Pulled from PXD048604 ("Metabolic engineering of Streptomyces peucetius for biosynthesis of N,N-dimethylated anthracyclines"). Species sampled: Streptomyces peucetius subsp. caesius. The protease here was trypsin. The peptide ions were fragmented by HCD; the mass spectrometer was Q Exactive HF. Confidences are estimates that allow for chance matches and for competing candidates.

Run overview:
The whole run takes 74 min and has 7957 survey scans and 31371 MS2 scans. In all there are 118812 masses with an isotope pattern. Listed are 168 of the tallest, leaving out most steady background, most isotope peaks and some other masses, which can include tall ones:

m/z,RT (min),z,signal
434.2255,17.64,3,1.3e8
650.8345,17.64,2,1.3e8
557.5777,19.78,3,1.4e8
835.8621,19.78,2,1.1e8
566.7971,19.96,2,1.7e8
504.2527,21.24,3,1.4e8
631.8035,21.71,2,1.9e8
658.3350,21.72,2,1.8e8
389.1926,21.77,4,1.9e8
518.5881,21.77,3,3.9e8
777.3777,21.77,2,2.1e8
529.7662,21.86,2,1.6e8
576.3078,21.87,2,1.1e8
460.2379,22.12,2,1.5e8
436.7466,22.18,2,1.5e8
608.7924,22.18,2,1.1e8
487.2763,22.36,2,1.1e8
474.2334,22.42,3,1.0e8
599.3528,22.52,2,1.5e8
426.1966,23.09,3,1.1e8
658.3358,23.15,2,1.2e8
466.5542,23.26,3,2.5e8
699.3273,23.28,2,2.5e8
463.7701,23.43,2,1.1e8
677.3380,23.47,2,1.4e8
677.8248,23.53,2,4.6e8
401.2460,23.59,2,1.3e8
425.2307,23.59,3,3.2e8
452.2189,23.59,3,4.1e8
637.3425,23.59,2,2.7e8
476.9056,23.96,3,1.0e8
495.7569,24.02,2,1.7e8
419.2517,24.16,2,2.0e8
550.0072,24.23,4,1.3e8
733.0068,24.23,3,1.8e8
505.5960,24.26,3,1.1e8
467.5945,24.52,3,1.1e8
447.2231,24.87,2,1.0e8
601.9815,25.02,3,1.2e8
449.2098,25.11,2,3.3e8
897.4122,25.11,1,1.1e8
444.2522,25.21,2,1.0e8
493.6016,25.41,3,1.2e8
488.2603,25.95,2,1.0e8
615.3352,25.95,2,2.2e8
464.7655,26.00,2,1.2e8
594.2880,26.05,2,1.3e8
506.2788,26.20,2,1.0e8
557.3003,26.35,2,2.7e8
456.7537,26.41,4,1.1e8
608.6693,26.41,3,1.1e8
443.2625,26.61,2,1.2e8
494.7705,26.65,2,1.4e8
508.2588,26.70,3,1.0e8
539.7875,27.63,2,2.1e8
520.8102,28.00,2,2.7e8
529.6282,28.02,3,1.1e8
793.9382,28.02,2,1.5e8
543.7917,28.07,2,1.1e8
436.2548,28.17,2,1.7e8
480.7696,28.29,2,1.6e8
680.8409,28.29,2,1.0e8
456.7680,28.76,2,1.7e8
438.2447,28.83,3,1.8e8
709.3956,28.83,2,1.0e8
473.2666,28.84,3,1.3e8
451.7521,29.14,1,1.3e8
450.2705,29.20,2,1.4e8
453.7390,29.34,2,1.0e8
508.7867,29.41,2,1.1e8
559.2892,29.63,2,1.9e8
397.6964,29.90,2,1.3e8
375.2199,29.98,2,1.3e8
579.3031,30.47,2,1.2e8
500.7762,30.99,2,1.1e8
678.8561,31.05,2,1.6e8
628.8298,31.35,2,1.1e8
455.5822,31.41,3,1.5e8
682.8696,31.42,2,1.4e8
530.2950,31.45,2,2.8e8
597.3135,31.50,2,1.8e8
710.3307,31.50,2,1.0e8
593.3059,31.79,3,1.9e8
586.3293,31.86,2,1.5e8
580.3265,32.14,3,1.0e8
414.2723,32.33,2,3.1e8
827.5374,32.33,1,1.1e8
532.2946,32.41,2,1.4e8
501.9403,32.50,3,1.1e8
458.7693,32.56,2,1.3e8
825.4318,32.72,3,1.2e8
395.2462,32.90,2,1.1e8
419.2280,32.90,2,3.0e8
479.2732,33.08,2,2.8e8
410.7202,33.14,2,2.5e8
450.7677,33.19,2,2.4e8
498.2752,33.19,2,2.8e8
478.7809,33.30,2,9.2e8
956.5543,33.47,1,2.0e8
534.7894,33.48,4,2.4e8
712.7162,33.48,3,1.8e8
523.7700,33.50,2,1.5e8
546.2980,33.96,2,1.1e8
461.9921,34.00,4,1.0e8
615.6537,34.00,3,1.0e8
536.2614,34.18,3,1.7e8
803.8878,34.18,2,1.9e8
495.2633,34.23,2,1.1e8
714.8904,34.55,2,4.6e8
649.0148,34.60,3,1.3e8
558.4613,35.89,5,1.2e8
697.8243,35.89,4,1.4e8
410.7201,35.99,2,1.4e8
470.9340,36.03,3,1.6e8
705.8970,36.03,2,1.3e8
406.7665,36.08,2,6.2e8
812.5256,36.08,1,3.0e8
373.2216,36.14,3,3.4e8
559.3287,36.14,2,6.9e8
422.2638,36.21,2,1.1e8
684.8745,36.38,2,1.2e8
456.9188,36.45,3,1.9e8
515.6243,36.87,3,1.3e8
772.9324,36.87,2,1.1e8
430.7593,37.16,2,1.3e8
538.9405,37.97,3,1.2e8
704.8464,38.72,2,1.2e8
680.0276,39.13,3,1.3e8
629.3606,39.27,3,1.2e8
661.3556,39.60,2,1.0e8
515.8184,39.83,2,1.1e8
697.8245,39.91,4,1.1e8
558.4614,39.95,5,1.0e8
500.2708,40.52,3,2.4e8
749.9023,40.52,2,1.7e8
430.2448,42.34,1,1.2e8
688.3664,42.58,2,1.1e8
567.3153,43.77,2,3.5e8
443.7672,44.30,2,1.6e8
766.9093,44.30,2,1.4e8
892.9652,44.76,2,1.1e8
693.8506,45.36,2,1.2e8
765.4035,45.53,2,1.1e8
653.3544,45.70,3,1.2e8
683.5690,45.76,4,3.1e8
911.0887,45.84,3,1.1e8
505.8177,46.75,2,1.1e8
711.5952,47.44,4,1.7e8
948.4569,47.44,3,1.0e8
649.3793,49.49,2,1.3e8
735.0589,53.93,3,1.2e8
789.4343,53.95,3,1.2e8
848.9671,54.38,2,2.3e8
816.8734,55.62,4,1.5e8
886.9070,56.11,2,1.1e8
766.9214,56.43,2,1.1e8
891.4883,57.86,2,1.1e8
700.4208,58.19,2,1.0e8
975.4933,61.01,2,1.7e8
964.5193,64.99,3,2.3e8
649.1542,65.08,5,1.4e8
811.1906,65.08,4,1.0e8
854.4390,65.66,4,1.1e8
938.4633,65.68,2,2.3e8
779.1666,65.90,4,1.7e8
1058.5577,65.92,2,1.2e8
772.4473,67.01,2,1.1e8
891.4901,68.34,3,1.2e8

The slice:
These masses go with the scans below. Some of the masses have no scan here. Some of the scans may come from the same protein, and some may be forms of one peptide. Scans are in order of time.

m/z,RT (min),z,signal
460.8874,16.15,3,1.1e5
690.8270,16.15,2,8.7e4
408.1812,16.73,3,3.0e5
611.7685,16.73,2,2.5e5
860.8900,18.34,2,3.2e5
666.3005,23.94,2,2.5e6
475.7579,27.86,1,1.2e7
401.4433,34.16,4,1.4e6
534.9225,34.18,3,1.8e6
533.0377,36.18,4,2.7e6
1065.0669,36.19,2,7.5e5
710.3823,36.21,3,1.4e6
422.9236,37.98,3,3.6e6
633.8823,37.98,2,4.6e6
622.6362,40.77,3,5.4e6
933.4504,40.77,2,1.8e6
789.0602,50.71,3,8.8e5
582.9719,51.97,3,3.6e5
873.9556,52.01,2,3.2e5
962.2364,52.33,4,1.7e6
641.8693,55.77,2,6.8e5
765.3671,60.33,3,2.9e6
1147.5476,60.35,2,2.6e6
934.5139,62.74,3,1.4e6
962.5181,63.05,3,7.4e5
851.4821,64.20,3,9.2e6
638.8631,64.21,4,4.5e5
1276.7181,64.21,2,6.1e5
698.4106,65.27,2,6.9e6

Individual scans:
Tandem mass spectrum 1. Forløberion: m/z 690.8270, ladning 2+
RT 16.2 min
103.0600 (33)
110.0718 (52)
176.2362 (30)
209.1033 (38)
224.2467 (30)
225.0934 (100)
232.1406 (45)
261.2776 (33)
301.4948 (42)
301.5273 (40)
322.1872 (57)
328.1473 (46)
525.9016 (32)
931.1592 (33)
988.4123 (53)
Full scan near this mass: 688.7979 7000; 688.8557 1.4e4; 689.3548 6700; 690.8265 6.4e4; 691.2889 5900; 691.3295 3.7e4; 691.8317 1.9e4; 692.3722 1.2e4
Rank 1: AIHAHC[Carbamidomethyl]TGSVDGR
Confidence in the match: 0.90
Matched peaks:
| m/z | ion |
|---|---|
| 322.1872 | b3 |
| 988.4123 | y9 |
| 110.0718 | Imm-H |
| 232.1406 | y2 |

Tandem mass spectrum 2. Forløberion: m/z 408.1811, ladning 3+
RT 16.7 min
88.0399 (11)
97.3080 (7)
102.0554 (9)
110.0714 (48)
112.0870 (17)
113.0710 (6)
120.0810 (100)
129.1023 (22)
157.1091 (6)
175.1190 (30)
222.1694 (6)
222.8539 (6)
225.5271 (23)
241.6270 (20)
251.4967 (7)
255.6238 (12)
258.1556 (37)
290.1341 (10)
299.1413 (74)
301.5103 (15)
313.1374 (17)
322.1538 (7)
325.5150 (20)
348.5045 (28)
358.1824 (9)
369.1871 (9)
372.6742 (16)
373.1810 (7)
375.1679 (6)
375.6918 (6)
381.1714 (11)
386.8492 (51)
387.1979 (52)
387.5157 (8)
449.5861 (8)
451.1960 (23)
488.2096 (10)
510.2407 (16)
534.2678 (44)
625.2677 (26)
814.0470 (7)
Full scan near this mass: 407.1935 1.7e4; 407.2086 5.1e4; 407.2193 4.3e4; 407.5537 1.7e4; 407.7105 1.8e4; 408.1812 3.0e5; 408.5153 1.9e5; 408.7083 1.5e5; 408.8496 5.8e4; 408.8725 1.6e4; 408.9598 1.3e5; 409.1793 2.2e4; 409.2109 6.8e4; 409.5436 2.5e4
Rank 1: DSREHFEM[Oxidation]R
Confidence in the match: 0.99
Matched peaks:
| m/z | ion |
|---|---|
| 120.0810 | Imm-F |
| 387.1979 | y3-CH4SO |
| 386.8492 | parent-CH4SO^3+ |
| 110.0714 | Imm-H |
| 534.2678 | y4-CH4SO |
| 258.1556 | y2-CH4SO |
| 175.1190 | y1 |
| 625.2677 | b5 |
| 451.1960 | y3 |
| 313.1374 | b5^2+ |
| 112.0870 | Imm-R-NH3 |
| 510.2407 | SREH internal |
| 88.0399 | a1 |
| 488.2096 | b4 |
| 102.0554 | Imm-E |
| 322.1538 | y2 |
| 373.1810 | SRE internal |
| 157.1091 | y1-H2O |

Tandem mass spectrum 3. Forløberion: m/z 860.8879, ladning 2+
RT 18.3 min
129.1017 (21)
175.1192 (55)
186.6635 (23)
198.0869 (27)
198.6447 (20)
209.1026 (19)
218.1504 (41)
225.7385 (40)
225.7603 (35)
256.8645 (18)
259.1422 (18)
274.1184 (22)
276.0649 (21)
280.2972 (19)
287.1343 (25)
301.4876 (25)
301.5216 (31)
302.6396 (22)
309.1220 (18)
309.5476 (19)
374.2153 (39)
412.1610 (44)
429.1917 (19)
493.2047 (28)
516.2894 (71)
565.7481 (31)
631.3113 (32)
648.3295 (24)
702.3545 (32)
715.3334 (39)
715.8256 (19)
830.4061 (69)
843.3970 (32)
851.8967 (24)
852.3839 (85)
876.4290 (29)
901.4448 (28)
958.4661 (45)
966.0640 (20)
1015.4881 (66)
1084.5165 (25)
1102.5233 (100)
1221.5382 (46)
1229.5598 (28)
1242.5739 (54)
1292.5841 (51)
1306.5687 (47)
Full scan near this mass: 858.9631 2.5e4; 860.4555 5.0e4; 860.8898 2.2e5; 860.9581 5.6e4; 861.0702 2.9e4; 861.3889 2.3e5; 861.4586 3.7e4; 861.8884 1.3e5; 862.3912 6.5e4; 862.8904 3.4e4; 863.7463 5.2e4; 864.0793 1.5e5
Rank 1: unknown

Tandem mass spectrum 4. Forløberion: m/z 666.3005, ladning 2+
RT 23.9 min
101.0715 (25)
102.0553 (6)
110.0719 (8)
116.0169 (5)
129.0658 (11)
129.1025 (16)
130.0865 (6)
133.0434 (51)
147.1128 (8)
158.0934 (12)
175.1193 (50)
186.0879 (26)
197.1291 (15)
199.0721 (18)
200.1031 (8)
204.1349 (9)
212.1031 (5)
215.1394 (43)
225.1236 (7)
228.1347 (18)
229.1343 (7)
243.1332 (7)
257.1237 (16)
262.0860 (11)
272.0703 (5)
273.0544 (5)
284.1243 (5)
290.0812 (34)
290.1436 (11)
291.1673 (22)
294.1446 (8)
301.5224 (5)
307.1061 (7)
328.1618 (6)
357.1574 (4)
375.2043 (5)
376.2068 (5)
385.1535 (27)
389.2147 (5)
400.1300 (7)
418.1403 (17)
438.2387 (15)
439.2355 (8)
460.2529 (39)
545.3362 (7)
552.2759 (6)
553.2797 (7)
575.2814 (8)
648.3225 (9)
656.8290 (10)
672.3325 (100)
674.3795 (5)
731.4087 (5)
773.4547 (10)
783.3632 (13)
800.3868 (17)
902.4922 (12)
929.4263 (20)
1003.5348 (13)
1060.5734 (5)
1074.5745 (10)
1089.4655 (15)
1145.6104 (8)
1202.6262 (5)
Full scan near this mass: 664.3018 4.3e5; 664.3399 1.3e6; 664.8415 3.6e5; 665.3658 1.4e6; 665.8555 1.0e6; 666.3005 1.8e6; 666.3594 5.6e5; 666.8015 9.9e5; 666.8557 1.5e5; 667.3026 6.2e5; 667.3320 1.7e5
Rank 1: EIC[Carbamidomethyl]EQPDAVDR
Confidence in the match: 0.99
Matched peaks:
| m/z | ion |
|---|---|
| 672.3325 | y6 |
| 133.0434 | Imm-C(cam) |
| 175.1193 | y1 |
| 215.1394 | a2 |
| 460.2529 | y4 |
| 290.0812 | C[Carbamidomethyl]E internal |
| 385.1535 | b3-H2O |
| 101.0715 | Imm-Q |
| 929.4263 | y8 |
| 418.1403 | C[Carbamidomethyl]EQ internal |
| 800.3868 | y7 |
| 1089.4655 | y9 |
| 783.3632 | y7-NH3 |
| 158.0934 | y1-NH3 |
| 262.0860 | C[Carbamidomethyl]E-CO internal |
| 290.1436 | y2 |
| 575.2814 | y5 |
| 225.1236 | b2-H2O |
| 400.1300 | C[Carbamidomethyl]EQ-H2O internal |
| 243.1332 | b2 |
| 328.1618 | y6-NH3^2+ |
| 102.0553 | a1 |
| 284.1243 | PDA internal |
| 389.2147 | y3 |
| 272.0703 | C[Carbamidomethyl]E-H2O internal |

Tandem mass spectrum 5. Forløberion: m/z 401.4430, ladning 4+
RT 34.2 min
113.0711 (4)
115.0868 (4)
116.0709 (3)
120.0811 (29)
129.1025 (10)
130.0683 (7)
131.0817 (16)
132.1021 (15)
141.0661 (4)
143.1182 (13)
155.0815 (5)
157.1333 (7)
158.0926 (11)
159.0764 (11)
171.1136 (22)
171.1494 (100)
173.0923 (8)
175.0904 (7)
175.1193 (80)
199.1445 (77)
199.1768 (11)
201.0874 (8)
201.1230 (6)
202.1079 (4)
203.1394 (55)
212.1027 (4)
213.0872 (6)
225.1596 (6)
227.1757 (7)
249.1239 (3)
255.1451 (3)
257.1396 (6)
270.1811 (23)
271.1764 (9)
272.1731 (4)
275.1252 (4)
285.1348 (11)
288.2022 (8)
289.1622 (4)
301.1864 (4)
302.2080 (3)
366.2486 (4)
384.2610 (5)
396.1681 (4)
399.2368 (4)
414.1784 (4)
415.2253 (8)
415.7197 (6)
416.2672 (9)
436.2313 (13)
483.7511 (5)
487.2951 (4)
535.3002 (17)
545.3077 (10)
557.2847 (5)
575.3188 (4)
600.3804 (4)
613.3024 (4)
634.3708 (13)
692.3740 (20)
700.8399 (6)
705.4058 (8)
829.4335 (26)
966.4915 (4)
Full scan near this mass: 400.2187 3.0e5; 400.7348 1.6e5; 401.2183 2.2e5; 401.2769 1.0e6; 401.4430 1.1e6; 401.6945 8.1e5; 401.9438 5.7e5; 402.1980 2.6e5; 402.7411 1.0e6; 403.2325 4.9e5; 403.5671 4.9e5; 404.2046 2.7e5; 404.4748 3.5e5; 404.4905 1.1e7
Rank 1: MASAEFHHFEQLR
Confidence in the match: 0.85
Competing matches: MASAEFHHFEQIR (confidence 0.15)
Matched peaks, assuming the first:
| m/z | ion |
|---|---|
| 175.1193 | y1 |
| 120.0811 | Imm-F |
| 829.4335 | y6 |
| 692.3740 | y5 |
| 158.0926 | y1-NH3 |
| 545.3077 | y4 |
| 271.1764 | y2-NH3 |
| 416.2672 | y3 |
| 288.2022 | y2 |
| 175.0904 | a2 |
| 700.8399 | y11^2+ |
| 557.2847 | y8^2+ |
| 483.7511 | y7^2+ |
| 966.4915 | y7 |
| 396.1681 | EFH-H2O internal |
| 399.2368 | y3-NH3 |
| 414.1784 | EFH internal |

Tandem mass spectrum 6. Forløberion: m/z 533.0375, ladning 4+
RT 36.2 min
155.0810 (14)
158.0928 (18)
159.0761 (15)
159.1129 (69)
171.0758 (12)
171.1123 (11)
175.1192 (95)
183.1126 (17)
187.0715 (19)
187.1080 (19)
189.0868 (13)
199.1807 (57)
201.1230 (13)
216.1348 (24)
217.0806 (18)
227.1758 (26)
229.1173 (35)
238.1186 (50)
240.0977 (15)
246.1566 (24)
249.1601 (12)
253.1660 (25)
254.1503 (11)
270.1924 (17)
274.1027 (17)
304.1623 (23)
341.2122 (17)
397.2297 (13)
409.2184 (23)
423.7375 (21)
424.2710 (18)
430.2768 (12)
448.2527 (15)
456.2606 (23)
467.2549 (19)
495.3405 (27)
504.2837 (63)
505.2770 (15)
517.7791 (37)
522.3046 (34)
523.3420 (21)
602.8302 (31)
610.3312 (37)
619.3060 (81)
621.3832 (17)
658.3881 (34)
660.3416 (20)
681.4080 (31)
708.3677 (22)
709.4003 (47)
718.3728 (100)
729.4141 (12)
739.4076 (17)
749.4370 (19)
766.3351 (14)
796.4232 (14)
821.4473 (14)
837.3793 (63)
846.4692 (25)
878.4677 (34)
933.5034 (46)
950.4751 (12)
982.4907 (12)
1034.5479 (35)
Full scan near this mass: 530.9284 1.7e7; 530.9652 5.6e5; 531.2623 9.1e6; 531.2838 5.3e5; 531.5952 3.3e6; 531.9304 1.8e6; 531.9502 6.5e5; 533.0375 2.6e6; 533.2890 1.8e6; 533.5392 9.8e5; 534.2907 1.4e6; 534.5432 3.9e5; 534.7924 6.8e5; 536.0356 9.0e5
Rank 1: ADIRPGVTDGLTSKVDTVER
Confidence in the match: 0.99
Matched peaks:
| m/z | ion |
|---|---|
| 718.3728 | y6 |
| 175.1192 | y1 |
| 619.3060 | y5 |
| 504.2837 | y4 |
| 709.4003 | b7 |
| 933.5034 | y8 |
| 517.7791 | y9^2+ |
| 610.3312 | b6 |
| 229.1173 | DI internal |
| 1034.5479 | y9 |
| 602.8302 | y11^2+ |
| 681.4080 | a7 |
| 846.4692 | y7 |
| 216.1348 | SK internal |
| 304.1623 | y2 |
| 456.2606 | b4 |
| 423.7375 | y7^2+ |
| 660.3416 | y12^2+ |
| 467.2549 | y8^2+ |
| 187.0715 | b2 |
| 217.0806 | TD internal |
| 158.0928 | y1-NH3 |
| 270.1924 | IR internal |
| 274.1027 | TDG internal |
| 183.1126 | VT-H2O internal |
| 159.0761 | a2 |
| 155.0810 | PG internal |
| 189.0868 | TS internal |
| 201.1230 | VT internal |
| 171.0758 | TS-H2O internal |
| 982.4907 | b10 |
| 171.1123 | GL internal |
| 254.1503 | PGV internal |

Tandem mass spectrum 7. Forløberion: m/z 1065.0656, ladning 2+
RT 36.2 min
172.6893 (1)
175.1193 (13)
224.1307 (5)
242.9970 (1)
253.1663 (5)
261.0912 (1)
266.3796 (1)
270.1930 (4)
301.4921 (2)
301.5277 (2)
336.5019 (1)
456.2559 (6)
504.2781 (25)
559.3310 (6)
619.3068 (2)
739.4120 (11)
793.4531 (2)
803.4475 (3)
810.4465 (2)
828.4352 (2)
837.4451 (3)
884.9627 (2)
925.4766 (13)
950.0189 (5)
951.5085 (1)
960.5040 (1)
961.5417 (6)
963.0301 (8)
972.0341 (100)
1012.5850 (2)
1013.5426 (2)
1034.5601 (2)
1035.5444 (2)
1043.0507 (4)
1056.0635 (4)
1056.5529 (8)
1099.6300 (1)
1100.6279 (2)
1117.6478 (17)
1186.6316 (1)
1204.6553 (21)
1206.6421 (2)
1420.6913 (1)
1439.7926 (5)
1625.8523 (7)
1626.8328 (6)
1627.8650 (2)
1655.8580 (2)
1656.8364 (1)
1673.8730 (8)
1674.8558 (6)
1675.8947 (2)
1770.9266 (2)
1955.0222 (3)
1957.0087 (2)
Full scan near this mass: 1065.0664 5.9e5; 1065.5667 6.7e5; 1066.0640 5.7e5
The same neutral mass as scan 6, at another charge and at about the same time. Shared peaks include that scan's b4, y1, y4 and y5.
Rank 1: ADIRPGVTDGLTSKVDTVER
Confidence in the match: 0.90
Matched peaks:
| m/z | ion |
|---|---|
| 972.0341 | y18^2+ |
| 504.2781 | y4 |
| 1204.6553 | y11 |
| 925.4766 | b9 |
| 175.1193 | y1 |
| 1056.5529 | parent-NH3^2+ |
| 963.0301 | y18-H2O^2+ |
| 1673.8730 | y16 |
| 1625.8523 | b16 |
| 456.2559 | b4 |
| 1056.0635 | parent-H2O^2+ |
| 270.1930 | IR internal |
| 837.4451 | y16^2+ |
| 1955.0222 | b19 |
| 828.4352 | y16-H2O^2+ |
| 810.4465 | b8 |
| 619.3068 | y5 |
| 1655.8580 | y16-H2O |
| 1656.8364 | y16-NH3 |

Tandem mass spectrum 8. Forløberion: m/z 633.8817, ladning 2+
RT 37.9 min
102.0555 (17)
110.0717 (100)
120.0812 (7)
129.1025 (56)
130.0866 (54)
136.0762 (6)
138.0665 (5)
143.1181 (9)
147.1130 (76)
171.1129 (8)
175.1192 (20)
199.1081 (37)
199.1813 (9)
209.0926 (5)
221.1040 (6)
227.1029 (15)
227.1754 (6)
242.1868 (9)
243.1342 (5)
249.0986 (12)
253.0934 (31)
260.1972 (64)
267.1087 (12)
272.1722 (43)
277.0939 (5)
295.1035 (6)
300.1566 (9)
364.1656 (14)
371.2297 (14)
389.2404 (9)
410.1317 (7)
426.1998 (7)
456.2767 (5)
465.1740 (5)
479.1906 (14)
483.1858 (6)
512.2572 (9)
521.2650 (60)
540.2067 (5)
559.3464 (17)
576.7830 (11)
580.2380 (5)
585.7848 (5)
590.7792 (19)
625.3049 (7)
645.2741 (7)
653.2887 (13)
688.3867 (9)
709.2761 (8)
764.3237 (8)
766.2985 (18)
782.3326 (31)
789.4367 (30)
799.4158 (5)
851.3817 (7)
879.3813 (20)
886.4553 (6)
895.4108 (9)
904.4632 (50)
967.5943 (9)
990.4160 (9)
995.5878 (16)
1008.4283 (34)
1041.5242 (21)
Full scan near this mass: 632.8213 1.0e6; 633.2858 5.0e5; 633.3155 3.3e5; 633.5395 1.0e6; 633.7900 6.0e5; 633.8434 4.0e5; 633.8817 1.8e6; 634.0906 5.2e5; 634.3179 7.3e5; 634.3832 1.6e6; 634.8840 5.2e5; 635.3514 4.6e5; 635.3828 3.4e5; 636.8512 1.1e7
Rank 1: LLEAVIAREPR
Confidence in the match: 0.90
Matched peaks:
| m/z | ion |
|---|---|
| 272.1722 | y2 |
| 175.1192 | y1 |
| 102.0555 | Imm-E |
| 995.5878 | b9 |
| 967.5943 | a9 |
| 199.1813 | a2 |
| 227.1754 | b2 |
| 456.2767 | y8^2+ |

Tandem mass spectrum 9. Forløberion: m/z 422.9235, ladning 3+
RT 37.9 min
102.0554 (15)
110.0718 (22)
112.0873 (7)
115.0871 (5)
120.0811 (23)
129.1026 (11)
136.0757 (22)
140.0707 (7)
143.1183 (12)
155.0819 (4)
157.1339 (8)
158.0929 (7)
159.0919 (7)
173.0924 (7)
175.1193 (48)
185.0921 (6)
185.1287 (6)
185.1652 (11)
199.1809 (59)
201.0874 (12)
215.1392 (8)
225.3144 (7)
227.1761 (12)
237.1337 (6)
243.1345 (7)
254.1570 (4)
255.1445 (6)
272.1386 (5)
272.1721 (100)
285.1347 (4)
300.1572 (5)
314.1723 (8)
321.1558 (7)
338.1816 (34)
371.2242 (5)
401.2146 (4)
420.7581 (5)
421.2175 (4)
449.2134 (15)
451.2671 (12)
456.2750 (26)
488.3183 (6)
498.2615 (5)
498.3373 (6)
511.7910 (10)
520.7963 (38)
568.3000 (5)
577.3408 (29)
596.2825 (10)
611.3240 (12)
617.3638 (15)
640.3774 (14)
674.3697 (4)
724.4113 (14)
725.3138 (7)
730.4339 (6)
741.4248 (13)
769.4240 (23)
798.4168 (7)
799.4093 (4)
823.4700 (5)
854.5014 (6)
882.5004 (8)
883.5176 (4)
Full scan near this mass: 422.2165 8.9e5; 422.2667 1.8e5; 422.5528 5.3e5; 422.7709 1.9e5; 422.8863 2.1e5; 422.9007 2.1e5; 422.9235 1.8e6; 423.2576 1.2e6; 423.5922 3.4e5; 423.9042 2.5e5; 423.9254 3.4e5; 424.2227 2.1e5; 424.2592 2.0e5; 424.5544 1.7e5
The same neutral mass as scan 8, at another charge and at about the same time. Shared peaks include that scan's b2, y1, y2 and y8^2+.
Rank 1: LLEAVIAREPR
Confidence in the match: 0.99
Matched peaks:
| m/z | ion |
|---|---|
| 272.1721 | y2 |
| 199.1809 | a2 |
| 175.1193 | y1 |
| 520.7963 | y9^2+ |
| 577.3408 | y10^2+ |
| 456.2750 | y8^2+ |
| 102.0554 | Imm-E |
| 724.4113 | y6-NH3 |
| 201.0874 | EA internal |
| 227.1761 | b2 |
| 611.3240 | y5-NH3 |
| 511.7910 | y9-H2O^2+ |
| 157.1339 | IA-CO internal |
| 215.1392 | LE-CO internal |
| 314.1723 | LEA internal |
| 243.1345 | LE internal |
| 173.0924 | EA-CO internal |
| 112.0873 | Imm-R-NH3 |
| 158.0929 | y1-NH3 |
| 185.1287 | IA internal |
| 255.1445 | y2-NH3 |
| 420.7581 | y7^2+ |
| 300.1572 | EAV internal |
| 371.2242 | y6^2+ |
| 401.2146 | y3 |

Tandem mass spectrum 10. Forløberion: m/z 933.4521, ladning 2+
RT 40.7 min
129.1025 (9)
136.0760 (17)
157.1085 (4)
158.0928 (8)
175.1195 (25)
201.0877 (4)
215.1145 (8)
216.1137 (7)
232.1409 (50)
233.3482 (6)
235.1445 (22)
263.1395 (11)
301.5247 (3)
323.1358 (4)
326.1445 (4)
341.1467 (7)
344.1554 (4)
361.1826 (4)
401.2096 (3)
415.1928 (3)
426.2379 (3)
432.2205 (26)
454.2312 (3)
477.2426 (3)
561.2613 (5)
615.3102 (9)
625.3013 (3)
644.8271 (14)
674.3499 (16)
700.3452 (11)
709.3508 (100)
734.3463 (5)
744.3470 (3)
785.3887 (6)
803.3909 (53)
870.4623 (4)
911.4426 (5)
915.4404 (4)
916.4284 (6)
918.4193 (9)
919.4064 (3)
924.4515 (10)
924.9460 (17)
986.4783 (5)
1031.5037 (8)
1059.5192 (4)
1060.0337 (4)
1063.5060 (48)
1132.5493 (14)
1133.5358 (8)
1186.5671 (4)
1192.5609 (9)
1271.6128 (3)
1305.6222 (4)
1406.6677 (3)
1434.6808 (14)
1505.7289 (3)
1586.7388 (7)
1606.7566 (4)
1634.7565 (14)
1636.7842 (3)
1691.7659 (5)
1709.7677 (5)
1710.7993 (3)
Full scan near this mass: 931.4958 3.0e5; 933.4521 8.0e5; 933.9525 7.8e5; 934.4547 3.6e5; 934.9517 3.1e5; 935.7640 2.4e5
Rank 1: YVADERTLDELEAEGR
Confidence in the match: 0.99
Matched peaks:
| m/z | ion |
|---|---|
| 709.3508 | y12^2+ |
| 803.3909 | y7 |
| 232.1409 | y2 |
| 1063.5060 | b9 |
| 432.2205 | y4 |
| 175.1195 | y1 |
| 235.1445 | a2 |
| 136.0760 | Imm-Y |
| 924.9460 | parent-H2O^2+ M+1 |
| 674.3499 | y6 |
| 644.8271 | y11^2+ |
| 1434.6808 | b12 |
| 1132.5493 | y10 |
| 1634.7565 | b14 |
| 700.3452 | y12-H2O^2+ |
| 263.1395 | b2 |
| 924.4515 | parent-H2O^2+ |
| 918.4193 | y8 |
| 1192.5609 | b10 |
| 215.1145 | y2-NH3 |
| 158.0928 | y1-NH3 |
| 1031.5037 | y9 |
| 1586.7388 | y14-NH3 |
| 734.3463 | b6 |
| 1691.7659 | b15 |
| 561.2613 | y5 |
| 201.0877 | EA internal |
| 157.1085 | y1-H2O |
| 1305.6222 | b11 |
| 361.1826 | y3 |
| 344.1554 | y3-NH3 |
| 1606.7566 | a14 |
| 415.1928 | y4-NH3 |
| 1271.6128 | y11-NH3 |
| 1505.7289 | b13 |

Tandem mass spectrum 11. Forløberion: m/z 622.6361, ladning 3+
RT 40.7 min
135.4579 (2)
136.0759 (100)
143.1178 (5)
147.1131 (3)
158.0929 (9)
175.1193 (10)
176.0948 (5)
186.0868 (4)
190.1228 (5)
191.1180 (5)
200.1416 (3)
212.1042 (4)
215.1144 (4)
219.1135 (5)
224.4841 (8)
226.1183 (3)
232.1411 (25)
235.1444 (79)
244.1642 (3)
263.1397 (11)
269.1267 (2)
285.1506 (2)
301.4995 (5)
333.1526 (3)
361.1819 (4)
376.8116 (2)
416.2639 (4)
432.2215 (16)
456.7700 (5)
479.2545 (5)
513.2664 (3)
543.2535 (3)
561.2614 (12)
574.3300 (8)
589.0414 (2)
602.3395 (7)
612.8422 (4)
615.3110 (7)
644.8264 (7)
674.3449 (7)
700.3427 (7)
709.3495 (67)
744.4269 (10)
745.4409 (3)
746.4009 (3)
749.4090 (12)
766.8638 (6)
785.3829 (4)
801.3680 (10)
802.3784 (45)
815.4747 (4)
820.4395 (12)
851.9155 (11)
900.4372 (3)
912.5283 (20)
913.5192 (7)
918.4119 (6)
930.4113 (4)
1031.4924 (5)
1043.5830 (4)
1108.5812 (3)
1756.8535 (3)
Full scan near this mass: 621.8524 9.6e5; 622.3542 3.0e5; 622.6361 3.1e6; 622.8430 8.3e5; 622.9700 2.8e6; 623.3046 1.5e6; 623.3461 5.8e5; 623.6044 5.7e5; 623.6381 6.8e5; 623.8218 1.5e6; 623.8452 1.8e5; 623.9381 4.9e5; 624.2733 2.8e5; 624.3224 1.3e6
Same neutral mass as scan 10, at another charge and at about the same time. Recurring here: that scan's y3, y4, y5, y6, y8, y9, y11^2+ and y12^2+.
Rank 1: YVADERTLDELEAEGR
Confidence in the match: 0.99
Matched peaks:
| m/z | ion |
|---|---|
| 136.0759 | Imm-Y |
| 235.1444 | a2 |
| 709.3495 | y12^2+ |
| 802.3784 | y14^2+ |
| 232.1411 | y2 |
| 432.2215 | y4 |
| 561.2614 | y5 |
| 263.1397 | b2 |
| 851.9155 | y15^2+ |
| 175.1193 | y1 |
| 158.0929 | y1-NH3 |
| 674.3449 | y6 |
| 644.8264 | y11^2+ |
| 700.3427 | y12-H2O^2+ |
| 766.8638 | y13^2+ |
| 918.4119 | y8 |
| 1031.4924 | y9 |
| 785.3829 | y7-H2O |
| 215.1144 | y2-NH3 |
| 361.1819 | y3 |
| 543.2535 | y5-H2O |

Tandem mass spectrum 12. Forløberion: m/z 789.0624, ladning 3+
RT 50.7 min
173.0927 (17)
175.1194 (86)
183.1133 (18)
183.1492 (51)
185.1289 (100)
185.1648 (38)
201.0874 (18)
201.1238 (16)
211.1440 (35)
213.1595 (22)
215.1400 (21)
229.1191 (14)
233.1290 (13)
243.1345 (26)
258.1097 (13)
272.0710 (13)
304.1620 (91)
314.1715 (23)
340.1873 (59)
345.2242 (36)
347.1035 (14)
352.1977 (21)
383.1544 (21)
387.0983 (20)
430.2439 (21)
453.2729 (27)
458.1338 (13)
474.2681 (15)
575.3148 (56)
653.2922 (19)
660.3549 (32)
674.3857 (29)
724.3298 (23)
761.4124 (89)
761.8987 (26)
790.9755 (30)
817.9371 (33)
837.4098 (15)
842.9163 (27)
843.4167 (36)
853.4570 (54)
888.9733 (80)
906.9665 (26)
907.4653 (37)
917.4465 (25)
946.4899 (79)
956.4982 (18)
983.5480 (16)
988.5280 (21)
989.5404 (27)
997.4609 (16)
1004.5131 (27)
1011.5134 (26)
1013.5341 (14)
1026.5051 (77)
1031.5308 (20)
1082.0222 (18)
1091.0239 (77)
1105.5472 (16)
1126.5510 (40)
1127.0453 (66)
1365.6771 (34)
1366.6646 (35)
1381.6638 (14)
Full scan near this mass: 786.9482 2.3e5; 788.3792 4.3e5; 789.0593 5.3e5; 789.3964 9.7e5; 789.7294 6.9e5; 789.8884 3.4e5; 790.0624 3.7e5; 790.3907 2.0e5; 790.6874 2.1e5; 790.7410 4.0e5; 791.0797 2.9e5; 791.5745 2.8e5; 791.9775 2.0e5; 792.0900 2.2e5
Rank 1: LAEC[Carbamidomethyl]DAALRPYTGWSVTEAVR
Confidence in the match: 0.99
Matched peaks:
| m/z | ion |
|---|---|
| 185.1289 | b2 |
| 761.4124 | y7 |
| 175.1194 | y1 |
| 888.9733 | y16^2+ |
| 946.4899 | y17^2+ |
| 1026.5051 | y18^2+ |
| 1091.0239 | y19^2+ |
| 1127.0453 | y20^2+ M+1 |
| 575.3148 | y5 |
| 853.4570 | y15^2+ |
| 1126.5510 | y20^2+ |
| 345.2242 | y3 |
| 1365.6771 | y12 |
| 817.9371 | y14^2+ |
| 674.3857 | y6 |
| 1004.5131 | y9 |
| 314.1715 | b3 |
| 1082.0222 | y19-H2O^2+ |
| 183.1133 | VT-H2O internal |
| 201.0874 | AE internal |
| 173.0927 | AE-CO internal |
| 201.1238 | VT internal |
| 474.2681 | y4 |
| 347.1035 | C[Carbamidomethyl]DA internal |
| 258.1097 | DAA internal |

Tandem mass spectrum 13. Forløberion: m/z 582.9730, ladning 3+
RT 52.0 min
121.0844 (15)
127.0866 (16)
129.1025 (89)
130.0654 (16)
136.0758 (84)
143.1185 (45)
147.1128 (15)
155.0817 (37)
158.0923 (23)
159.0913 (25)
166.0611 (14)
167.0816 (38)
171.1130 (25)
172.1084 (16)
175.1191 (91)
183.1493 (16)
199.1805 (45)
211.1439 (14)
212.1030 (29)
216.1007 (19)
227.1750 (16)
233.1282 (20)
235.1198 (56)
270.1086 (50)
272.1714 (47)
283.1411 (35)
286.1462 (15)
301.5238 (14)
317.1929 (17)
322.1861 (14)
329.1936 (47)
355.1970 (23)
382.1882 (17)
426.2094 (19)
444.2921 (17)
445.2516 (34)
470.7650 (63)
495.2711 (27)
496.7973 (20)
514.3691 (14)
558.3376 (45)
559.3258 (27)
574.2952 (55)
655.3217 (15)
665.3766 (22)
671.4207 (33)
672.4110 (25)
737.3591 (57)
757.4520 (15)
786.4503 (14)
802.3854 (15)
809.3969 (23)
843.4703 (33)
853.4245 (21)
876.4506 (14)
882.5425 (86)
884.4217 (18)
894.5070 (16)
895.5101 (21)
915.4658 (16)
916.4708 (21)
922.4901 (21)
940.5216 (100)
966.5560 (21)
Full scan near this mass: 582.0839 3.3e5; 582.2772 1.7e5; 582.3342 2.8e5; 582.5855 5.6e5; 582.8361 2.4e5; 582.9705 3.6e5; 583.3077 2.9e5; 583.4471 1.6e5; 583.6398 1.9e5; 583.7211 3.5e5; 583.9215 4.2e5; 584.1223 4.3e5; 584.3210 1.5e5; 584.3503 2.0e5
Rank 1: AVPHFLPTFYEQAAR
Confidence in the match: 0.99
Matched peaks:
| m/z | ion |
|---|---|
| 175.1191 | y1 |
| 136.0758 | Imm-Y |
| 737.3591 | y6 |
| 574.2952 | y5 |
| 143.1185 | a2 |
| 445.2516 | y4 |
| 495.2711 | PHFL internal |
| 171.1130 | b2 |
| 158.0923 | y1-NH3 |
| 665.3766 | b6 |
| 884.4217 | y7 |
| 382.1882 | PHF internal |
| 317.1929 | y3 |

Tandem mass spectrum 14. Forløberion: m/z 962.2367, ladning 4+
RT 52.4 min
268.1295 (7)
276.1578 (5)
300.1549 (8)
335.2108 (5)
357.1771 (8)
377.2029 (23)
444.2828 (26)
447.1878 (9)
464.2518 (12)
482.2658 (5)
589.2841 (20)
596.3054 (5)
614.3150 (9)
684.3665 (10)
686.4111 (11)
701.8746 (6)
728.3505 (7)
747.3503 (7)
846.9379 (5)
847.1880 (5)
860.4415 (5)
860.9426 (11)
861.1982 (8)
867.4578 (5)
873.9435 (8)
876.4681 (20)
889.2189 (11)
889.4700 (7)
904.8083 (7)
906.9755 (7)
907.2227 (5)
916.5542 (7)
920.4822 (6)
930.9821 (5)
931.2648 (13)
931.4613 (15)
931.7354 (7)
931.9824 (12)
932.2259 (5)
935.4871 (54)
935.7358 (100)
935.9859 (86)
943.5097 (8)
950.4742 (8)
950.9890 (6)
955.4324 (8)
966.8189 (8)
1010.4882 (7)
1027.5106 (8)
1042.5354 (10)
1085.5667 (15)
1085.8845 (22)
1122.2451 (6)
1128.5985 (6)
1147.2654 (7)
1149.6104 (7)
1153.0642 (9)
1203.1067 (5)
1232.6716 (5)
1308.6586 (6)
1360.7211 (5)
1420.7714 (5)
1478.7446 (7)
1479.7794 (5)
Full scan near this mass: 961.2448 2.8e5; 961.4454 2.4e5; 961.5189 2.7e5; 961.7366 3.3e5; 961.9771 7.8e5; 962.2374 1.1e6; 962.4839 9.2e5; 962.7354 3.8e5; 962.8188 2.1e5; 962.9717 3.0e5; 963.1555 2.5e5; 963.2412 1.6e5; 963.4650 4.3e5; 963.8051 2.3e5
Rank 1: no confident match

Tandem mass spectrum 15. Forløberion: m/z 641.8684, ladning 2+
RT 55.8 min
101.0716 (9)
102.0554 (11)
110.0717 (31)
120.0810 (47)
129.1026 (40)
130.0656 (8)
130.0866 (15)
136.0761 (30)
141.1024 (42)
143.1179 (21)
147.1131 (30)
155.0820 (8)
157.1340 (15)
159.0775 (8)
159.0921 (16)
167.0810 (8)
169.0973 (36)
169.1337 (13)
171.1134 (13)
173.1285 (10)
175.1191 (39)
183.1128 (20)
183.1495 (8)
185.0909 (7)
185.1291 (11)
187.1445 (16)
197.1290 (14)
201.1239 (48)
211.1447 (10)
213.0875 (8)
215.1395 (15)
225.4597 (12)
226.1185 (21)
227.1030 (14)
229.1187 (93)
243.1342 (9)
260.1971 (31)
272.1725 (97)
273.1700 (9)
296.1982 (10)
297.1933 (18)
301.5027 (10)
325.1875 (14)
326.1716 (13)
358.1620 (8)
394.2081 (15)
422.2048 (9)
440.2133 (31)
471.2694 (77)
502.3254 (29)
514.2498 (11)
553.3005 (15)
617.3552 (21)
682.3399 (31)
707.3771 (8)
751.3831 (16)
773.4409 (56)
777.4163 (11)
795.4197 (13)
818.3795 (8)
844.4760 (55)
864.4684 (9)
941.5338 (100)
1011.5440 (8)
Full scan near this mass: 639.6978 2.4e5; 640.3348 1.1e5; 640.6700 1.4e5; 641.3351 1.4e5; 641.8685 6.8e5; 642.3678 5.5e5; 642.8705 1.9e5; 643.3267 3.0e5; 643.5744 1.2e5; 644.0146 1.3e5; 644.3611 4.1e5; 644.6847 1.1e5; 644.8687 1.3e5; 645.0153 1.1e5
Rank 1: LDLPAGVDIEIK
Confidence in the match: 0.99
Matched peaks:
| m/z | ion |
|---|---|
| 941.5338 | y9 |
| 229.1187 | b2 |
| 471.2694 | y9^2+ |
| 773.4409 | y7 |
| 844.4760 | y8 |
| 201.1239 | a2 |
| 129.1026 | y1-H2O |
| 440.2133 | PAGVD internal |
| 260.1971 | y2 |
| 147.1131 | y1 |
| 502.3254 | y4 |
| 226.1185 | PAG internal |
| 617.3552 | y5 |
| 553.3005 | PAGVDI internal |
| 130.0866 | y1-NH3 |
| 325.1875 | PAGV internal |
| 326.1716 | DLP internal |
| 102.0554 | Imm-E |
| 358.1620 | DIE internal |

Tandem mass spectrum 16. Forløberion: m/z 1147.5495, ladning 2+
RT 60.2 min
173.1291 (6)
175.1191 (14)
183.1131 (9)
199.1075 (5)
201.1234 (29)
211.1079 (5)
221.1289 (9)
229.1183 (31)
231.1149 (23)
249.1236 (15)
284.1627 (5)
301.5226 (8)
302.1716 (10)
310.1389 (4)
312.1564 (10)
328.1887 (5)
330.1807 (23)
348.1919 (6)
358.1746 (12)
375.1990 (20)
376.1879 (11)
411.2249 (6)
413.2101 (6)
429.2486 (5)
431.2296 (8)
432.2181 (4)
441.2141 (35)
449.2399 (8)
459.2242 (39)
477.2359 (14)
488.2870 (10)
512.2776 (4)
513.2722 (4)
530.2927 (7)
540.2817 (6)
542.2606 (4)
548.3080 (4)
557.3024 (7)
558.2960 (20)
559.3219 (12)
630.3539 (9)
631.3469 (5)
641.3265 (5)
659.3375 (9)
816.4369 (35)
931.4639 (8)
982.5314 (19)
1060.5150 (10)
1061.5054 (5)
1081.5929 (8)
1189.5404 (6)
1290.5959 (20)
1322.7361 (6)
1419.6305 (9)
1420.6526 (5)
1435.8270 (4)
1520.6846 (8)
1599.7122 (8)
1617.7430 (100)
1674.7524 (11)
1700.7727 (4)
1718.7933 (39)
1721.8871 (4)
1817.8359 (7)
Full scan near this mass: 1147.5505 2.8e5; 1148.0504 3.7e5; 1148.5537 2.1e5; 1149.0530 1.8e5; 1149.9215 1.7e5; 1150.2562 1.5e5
Rank 1: EVFTVTPTETEEDWAAIAER
Confidence in the match: 0.99
Matched peaks:
| m/z | ion |
|---|---|
| 1617.7430 | y14 |
| 1718.7933 | y15 |
| 459.2242 | b4-H2O |
| 816.4369 | y7 |
| 229.1183 | b2 |
| 201.1234 | a2 |
| 231.1149 | FT-H2O internal |
| 375.1990 | y3 |
| 1290.5959 | y11 |
| 558.2960 | b5-H2O |
| 249.1236 | FT internal |
| 175.1191 | y1 |
| 477.2359 | b4 |
| 358.1746 | b3-H2O |
| 559.3219 | y5 |
| 376.1879 | b3 |
| 1060.5150 | y9 |
| 302.1716 | TVT internal |
| 488.2870 | y4 |
| 659.3375 | b6-H2O |
| 630.3539 | y6 |
| 221.1289 | FT-CO internal |
| 1419.6305 | y12 |
| 449.2399 | a4 |
| 1599.7122 | y14-H2O |
| 1520.6846 | y13 |
| 931.4639 | y8 |
| 1817.8359 | y16 |
| 1189.5404 | y10 |
| 348.1919 | a3 |
| 284.1627 | TVT-H2O internal |
| 211.1079 | b2-H2O |
| 199.1075 | TP internal |
| 1700.7727 | y15-H2O |

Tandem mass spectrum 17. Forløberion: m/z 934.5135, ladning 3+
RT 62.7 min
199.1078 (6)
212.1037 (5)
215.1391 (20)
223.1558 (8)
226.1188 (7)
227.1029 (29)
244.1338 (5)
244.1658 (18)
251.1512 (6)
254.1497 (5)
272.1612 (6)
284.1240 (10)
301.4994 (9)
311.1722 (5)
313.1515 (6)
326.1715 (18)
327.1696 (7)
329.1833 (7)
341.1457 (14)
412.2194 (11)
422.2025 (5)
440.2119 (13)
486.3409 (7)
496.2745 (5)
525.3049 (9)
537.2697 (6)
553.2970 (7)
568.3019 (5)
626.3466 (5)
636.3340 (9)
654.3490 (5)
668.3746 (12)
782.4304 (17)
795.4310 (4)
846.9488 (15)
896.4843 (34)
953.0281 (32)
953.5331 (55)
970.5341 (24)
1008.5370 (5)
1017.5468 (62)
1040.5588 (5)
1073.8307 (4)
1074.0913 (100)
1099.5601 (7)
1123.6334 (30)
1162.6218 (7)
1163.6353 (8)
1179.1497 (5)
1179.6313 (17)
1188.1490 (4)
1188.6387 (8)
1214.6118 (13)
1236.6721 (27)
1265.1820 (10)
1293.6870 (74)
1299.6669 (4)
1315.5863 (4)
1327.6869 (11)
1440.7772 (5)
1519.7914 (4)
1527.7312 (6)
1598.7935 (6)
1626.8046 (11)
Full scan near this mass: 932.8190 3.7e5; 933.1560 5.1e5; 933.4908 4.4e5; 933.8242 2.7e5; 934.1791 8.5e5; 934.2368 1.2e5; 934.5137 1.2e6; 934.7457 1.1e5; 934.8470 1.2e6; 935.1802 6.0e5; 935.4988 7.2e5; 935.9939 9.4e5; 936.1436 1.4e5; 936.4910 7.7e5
Rank 1: TLGGPEVLEIVEVERPEPGPSEVLVR at M+1
Confidence in the match: 0.99
Matched peaks:
| m/z | ion |
|---|---|
| 1074.0913 | y19^2+ |
| 1293.6870 | y24^2+ |
| 1017.5468 | y18^2+ |
| 953.5331 | y9 |
| 896.4843 | b9 |
| 953.0281 | y17^2+ |
| 1123.6334 | y20^2+ |
| 227.1029 | PE internal |
| 1236.6721 | y22^2+ |
| 215.1391 | b2 |
| 244.1658 | a3 |
| 326.1715 | PEV internal |
| 782.4304 | y14^2+ |
| 1179.6313 | y11 |
| 846.9488 | y15^2+ |
| 341.1457 | GGPE internal |
| 668.3746 | y12^2+ |
| 1265.1820 | y23^2+ |
| 284.1240 | GPE internal |
| 636.3340 | b7-H2O |
| 1163.6353 | y11-NH3 M+1 |
| 1162.6218 | y11-NH3 |
| 486.3409 | y4 |
| 329.1833 | b4 |
| 272.1612 | b3 |
| 537.2697 | b6-H2O |
| 199.1078 | PE-CO internal |
| 254.1497 | b3-H2O |
| 212.1037 | GGP internal |
| 1008.5370 | y18-H2O^2+ |
| 311.1722 | b4-H2O |
| 568.3019 | PEVLE internal |
| 654.3490 | b7 |
| 1179.1497 | y21-H2O^2+ |
| 1188.1490 | y21^2+ |

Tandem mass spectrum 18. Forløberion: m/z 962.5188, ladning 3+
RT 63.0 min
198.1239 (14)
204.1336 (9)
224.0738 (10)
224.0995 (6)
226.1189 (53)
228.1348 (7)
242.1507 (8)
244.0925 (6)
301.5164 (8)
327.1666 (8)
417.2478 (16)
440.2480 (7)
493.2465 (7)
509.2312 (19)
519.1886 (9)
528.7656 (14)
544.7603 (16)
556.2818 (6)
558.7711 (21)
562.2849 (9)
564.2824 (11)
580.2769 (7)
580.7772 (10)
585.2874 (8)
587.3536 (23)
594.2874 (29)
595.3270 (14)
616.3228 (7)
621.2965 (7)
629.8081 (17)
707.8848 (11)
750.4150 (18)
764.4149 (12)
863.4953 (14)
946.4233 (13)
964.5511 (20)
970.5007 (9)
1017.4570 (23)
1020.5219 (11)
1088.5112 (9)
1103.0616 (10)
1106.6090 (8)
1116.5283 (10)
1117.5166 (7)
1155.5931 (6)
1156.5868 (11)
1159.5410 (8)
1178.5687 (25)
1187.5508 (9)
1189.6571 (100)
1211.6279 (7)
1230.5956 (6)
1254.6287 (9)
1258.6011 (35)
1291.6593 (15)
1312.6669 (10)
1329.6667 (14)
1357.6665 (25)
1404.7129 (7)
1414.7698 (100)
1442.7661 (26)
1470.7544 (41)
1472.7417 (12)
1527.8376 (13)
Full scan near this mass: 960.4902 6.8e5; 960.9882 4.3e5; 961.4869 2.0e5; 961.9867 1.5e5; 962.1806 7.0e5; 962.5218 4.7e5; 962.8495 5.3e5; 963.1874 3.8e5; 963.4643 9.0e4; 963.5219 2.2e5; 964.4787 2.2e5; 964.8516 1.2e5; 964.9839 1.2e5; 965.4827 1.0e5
Rank 1: MRDQLGGGMAVAAVLPQPQTLYGLGGVGK at M+1
Confidence in the match: 0.99
Matched peaks:
| m/z | ion |
|---|---|
| 1414.7698 | y14 |
| 1189.6571 | y12 |
| 226.1189 | PQ internal |
| 1470.7544 | b15 |
| 1258.6011 | b13 |
| 594.2874 | b12^2+ |
| 1442.7661 | parent^2+ |
| 1357.6665 | b14 |
| 587.3536 | y7 |
| 1017.4570 | b10 |
| 558.7711 | b11^2+ |
| 964.5511 | y10 |
| 509.2312 | b10^2+ |
| 750.4150 | y8 |
| 629.8081 | b13^2+ |
| 417.2478 | y5 |
| 1291.6593 | b26^2+ |
| 595.3270 | y12^2+ |
| 1329.6667 | a14 |
| 863.4953 | y9 |
| 198.1239 | PQ-CO internal |
| 1527.8376 | y15 |
| 946.4233 | b9 |
| 707.8848 | y14^2+ |
| 1116.5283 | b11 |
| 1187.5508 | b12 |
| 204.1336 | y2 |
| 1254.6287 | b25-NH3^2+ |
| 327.1666 | PQT internal |
| 242.1507 | QL internal |
| 585.2874 | b12-H2O^2+ |
| 621.2965 | b13-NH3^2+ |
| 228.1348 | LGG internal |
| 440.2480 | PQTL internal |
| 244.0925 | DQ internal |

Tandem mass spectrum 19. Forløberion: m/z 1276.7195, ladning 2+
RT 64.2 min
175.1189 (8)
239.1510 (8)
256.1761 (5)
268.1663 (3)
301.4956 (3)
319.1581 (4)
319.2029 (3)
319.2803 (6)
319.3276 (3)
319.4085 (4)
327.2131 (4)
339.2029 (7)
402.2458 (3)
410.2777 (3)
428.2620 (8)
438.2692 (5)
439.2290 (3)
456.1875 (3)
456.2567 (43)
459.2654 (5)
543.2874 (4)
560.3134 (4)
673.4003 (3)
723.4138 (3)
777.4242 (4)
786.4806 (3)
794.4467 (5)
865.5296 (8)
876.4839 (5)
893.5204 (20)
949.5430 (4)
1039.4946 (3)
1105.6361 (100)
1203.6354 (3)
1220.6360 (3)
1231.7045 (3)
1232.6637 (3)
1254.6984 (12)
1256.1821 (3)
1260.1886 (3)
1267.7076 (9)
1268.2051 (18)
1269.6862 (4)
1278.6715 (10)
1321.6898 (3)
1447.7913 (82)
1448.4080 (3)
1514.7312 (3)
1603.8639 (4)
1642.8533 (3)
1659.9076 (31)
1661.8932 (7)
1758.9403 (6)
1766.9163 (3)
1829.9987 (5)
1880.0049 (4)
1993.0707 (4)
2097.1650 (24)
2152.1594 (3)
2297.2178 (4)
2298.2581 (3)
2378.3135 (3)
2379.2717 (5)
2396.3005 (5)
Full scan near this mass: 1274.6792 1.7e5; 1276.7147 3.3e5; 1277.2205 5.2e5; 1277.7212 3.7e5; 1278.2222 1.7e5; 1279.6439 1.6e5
Rank 1: VRAEPGLAVPLQTDGVYLITGGLGR
Confidence in the match: 0.99
Matched peaks:
| m/z | ion |
|---|---|
| 1105.6361 | y11 |
| 1447.7913 | b14 |
| 456.2567 | b4 |
| 1659.9076 | y16 |
| 2097.1650 | y21 |
| 893.5204 | b9 |
| 1268.2051 | parent-NH3^2+ |
| 1267.7076 | parent-H2O^2+ |
| 175.1189 | y1 |
| 239.1510 | b2-NH3 |
| 428.2620 | a4 |
| 339.2029 | PLQ internal |
| 1758.9403 | y17 |
| 256.1761 | b2 |
| 794.4467 | b8 |
| 1829.9987 | y18 |
| 876.4839 | b9-NH3 |
| 459.2654 | y5 |
| 438.2692 | VPLQ internal |
| 777.4242 | b8-NH3 |
| 327.2131 | b3 |
| 949.5430 | y9 |
| 560.3134 | y6 |
| 2297.2178 | y23 |
| 1880.0049 | b18 |
| 1603.8639 | b16 |
| 543.2874 | y6-NH3 |
| 1231.7045 | b12 |
| 673.4003 | y7 |
| 786.4806 | y8 |
| 268.1663 | PGL internal |
| 2378.3135 | b24 |
| 402.2458 | y4 |
| 1321.6898 | y13 |
| 1203.6354 | y12-NH3 |
| 1766.9163 | b17 |
| 723.4138 | b7 |
| 439.2290 | b4-NH3 |
| 1642.8533 | y16-NH3 |

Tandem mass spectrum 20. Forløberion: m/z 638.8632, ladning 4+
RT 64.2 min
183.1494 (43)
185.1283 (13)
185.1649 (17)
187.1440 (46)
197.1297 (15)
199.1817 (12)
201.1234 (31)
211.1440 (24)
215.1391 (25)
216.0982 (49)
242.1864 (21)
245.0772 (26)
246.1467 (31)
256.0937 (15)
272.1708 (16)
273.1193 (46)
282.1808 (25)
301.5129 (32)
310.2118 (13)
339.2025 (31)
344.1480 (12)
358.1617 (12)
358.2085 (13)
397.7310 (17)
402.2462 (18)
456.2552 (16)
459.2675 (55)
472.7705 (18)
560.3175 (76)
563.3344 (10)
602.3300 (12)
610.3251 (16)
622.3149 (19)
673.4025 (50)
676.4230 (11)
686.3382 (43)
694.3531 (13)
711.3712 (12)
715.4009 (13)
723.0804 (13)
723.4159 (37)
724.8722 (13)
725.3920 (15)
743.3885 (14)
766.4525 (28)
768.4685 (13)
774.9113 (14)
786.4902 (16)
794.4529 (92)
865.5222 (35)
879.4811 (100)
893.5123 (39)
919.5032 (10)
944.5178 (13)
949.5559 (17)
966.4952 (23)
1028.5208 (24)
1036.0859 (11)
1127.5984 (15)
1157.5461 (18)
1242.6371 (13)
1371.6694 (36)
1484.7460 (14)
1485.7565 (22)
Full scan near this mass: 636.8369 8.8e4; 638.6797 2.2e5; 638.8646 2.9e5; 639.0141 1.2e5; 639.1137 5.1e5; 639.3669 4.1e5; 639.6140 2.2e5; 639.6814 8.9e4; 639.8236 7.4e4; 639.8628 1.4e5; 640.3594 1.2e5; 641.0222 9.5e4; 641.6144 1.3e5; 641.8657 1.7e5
The same neutral mass as scan 19, at another charge and at about the same time. Recurring here: that scan's b8, b9, y4, y5, y6, y7, y8 and y9.
Rank 1: VRAEPGLAVPLQTDGVYLITGGLGR
Confidence in the match: 0.99
Matched peaks:
| m/z | ion |
|---|---|
| 794.4529 | b8 |
| 560.3175 | y6 |
| 459.2675 | y5 |
| 673.4025 | y7 |
| 216.0982 | TGG internal |
| 893.5123 | b9 |
| 723.4159 | b7 |
| 865.5222 | a9 |
| 339.2025 | PLQ internal |
| 402.2462 | y4 |
| 949.5559 | y9 |
| 397.7310 | b8^2+ |
| 610.3251 | b6 |
| 786.4902 | y8 |
| 456.2552 | b4 |
| 725.3920 | y14^2+ |
| 310.2118 | VPL internal |
| 768.4685 | y8-H2O |
| 715.4009 | b14-H2O^2+ |
| 602.3300 | y12-NH3^2+ |

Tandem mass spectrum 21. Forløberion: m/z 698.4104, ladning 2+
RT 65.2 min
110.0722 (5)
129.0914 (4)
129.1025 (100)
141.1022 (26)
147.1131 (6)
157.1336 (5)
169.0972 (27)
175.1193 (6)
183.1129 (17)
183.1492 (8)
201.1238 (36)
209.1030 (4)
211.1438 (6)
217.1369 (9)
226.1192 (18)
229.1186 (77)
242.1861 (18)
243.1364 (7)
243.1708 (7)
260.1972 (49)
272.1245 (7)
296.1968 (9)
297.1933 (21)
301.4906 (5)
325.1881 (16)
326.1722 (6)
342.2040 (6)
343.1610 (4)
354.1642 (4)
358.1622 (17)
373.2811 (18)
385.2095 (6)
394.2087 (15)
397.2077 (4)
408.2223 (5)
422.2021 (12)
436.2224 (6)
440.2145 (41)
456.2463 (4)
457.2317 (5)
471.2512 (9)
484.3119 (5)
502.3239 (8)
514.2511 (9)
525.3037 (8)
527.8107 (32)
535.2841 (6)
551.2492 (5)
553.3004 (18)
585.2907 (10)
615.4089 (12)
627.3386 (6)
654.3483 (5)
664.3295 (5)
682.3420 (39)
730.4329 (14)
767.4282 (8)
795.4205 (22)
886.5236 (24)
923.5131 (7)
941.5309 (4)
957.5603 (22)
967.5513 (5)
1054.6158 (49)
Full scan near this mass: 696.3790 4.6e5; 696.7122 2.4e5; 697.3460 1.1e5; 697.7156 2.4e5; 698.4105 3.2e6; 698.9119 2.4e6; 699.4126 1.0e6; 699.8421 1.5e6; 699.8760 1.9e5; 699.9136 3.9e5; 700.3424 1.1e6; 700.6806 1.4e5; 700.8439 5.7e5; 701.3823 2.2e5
Compared with scan 15, the neutral mass is about 113.08 Da heavier. Recurring here: that scan's b2. Shifted by that mass: that scan's y1 to 260.1972 (y2 here), y2 to 373.2811 (y3 here), y4 to 615.4089 (y5 here), y5 to 730.4329 (y6 here), y7 to 886.5236 (y8 here).
Rank 1: LDLPAGVDIEIKL
Confidence in the match: 0.99
Matched peaks:
| m/z | ion |
|---|---|
| 229.1186 | b2 |
| 260.1972 | y2 |
| 1054.6158 | y10 |
| 440.2145 | PAGVD internal |
| 201.1238 | a2 |
| 527.8107 | y10^2+ |
| 886.5236 | y8 |
| 957.5603 | y9 |
| 373.2811 | y3 |
| 553.3004 | PAGVDI internal |
| 226.1192 | PAG internal |
| 242.1861 | y2-H2O |
| 358.1622 | DIE internal |
| 325.1881 | PAGV internal |
| 730.4329 | y6 |
| 615.4089 | y5 |
| 502.3239 | y4 |
| 272.1245 | GVD internal |
| 243.1708 | y2-NH3 |
| 342.2040 | b3 |
| 385.2095 | GVDI internal |
| 326.1722 | DLP internal |
| 457.2317 | VDIE internal |
| 484.3119 | y4-H2O |
| 397.2077 | DLPA internal |
| 343.1610 | AGVD internal |

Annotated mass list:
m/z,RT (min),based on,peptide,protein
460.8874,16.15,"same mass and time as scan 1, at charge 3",AIHAHC[Carbamidomethyl]TGSVDGR,-
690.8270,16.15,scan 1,AIHAHC[Carbamidomethyl]TGSVDGR,-
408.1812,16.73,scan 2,DSREHFEM[Oxidation]R,rpsJ
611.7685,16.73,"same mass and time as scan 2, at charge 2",DSREHFEM[Oxidation]R,rpsJ
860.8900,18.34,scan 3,unknown,-
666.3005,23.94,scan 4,EIC[Carbamidomethyl]EQPDAVDR,-
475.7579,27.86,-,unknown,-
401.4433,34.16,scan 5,MASAEFHHFEQLR,-
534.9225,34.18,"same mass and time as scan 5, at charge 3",MASAEFHHFEQLR,-
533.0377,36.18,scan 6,ADIRPGVTDGLTSKVDTVER,MTH1187 family thiamine-binding protein (A0ABY6IBT9)
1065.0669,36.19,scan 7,ADIRPGVTDGLTSKVDTVER,MTH1187 family thiamine-binding protein (A0ABY6IBT9)
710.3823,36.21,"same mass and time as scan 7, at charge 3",ADIRPGVTDGLTSKVDTVER,MTH1187 family thiamine-binding protein (A0ABY6IBT9)
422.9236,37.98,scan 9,LLEAVIAREPR,-
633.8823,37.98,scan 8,LLEAVIAREPR,-
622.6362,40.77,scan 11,YVADERTLDELEAEGR,-
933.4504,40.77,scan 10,YVADERTLDELEAEGR,-
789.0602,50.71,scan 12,LAEC[Carbamidomethyl]DAALRPYTGWSVTEAVR,-
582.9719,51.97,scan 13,AVPHFLPTFYEQAAR,-
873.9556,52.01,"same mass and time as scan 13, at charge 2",AVPHFLPTFYEQAAR,-
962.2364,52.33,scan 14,unknown,-
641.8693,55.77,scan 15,LDLPAGVDIEIK,rpsJ
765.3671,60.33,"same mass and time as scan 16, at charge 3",EVFTVTPTETEEDWAAIAER,-
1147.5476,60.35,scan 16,EVFTVTPTETEEDWAAIAER,-
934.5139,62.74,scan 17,TLGGPEVLEIVEVERPEPGPSEVLVR at M+1,-
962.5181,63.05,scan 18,MRDQLGGGMAVAAVLPQPQTLYGLGGVGK at M+1,-
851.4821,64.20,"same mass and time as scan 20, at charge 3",VRAEPGLAVPLQTDGVYLITGGLGR,-
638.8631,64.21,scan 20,VRAEPGLAVPLQTDGVYLITGGLGR,-
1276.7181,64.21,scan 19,VRAEPGLAVPLQTDGVYLITGGLGR,-
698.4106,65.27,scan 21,LDLPAGVDIEIKL,rpsJ

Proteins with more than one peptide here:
- Scans 2, 15 and 21: 3 peptides of Small ribosomal subunit protein uS10 (rpsJ, A0ABY6IA58). These scans cover residues 60-68 and 90-102 of its 102 residues.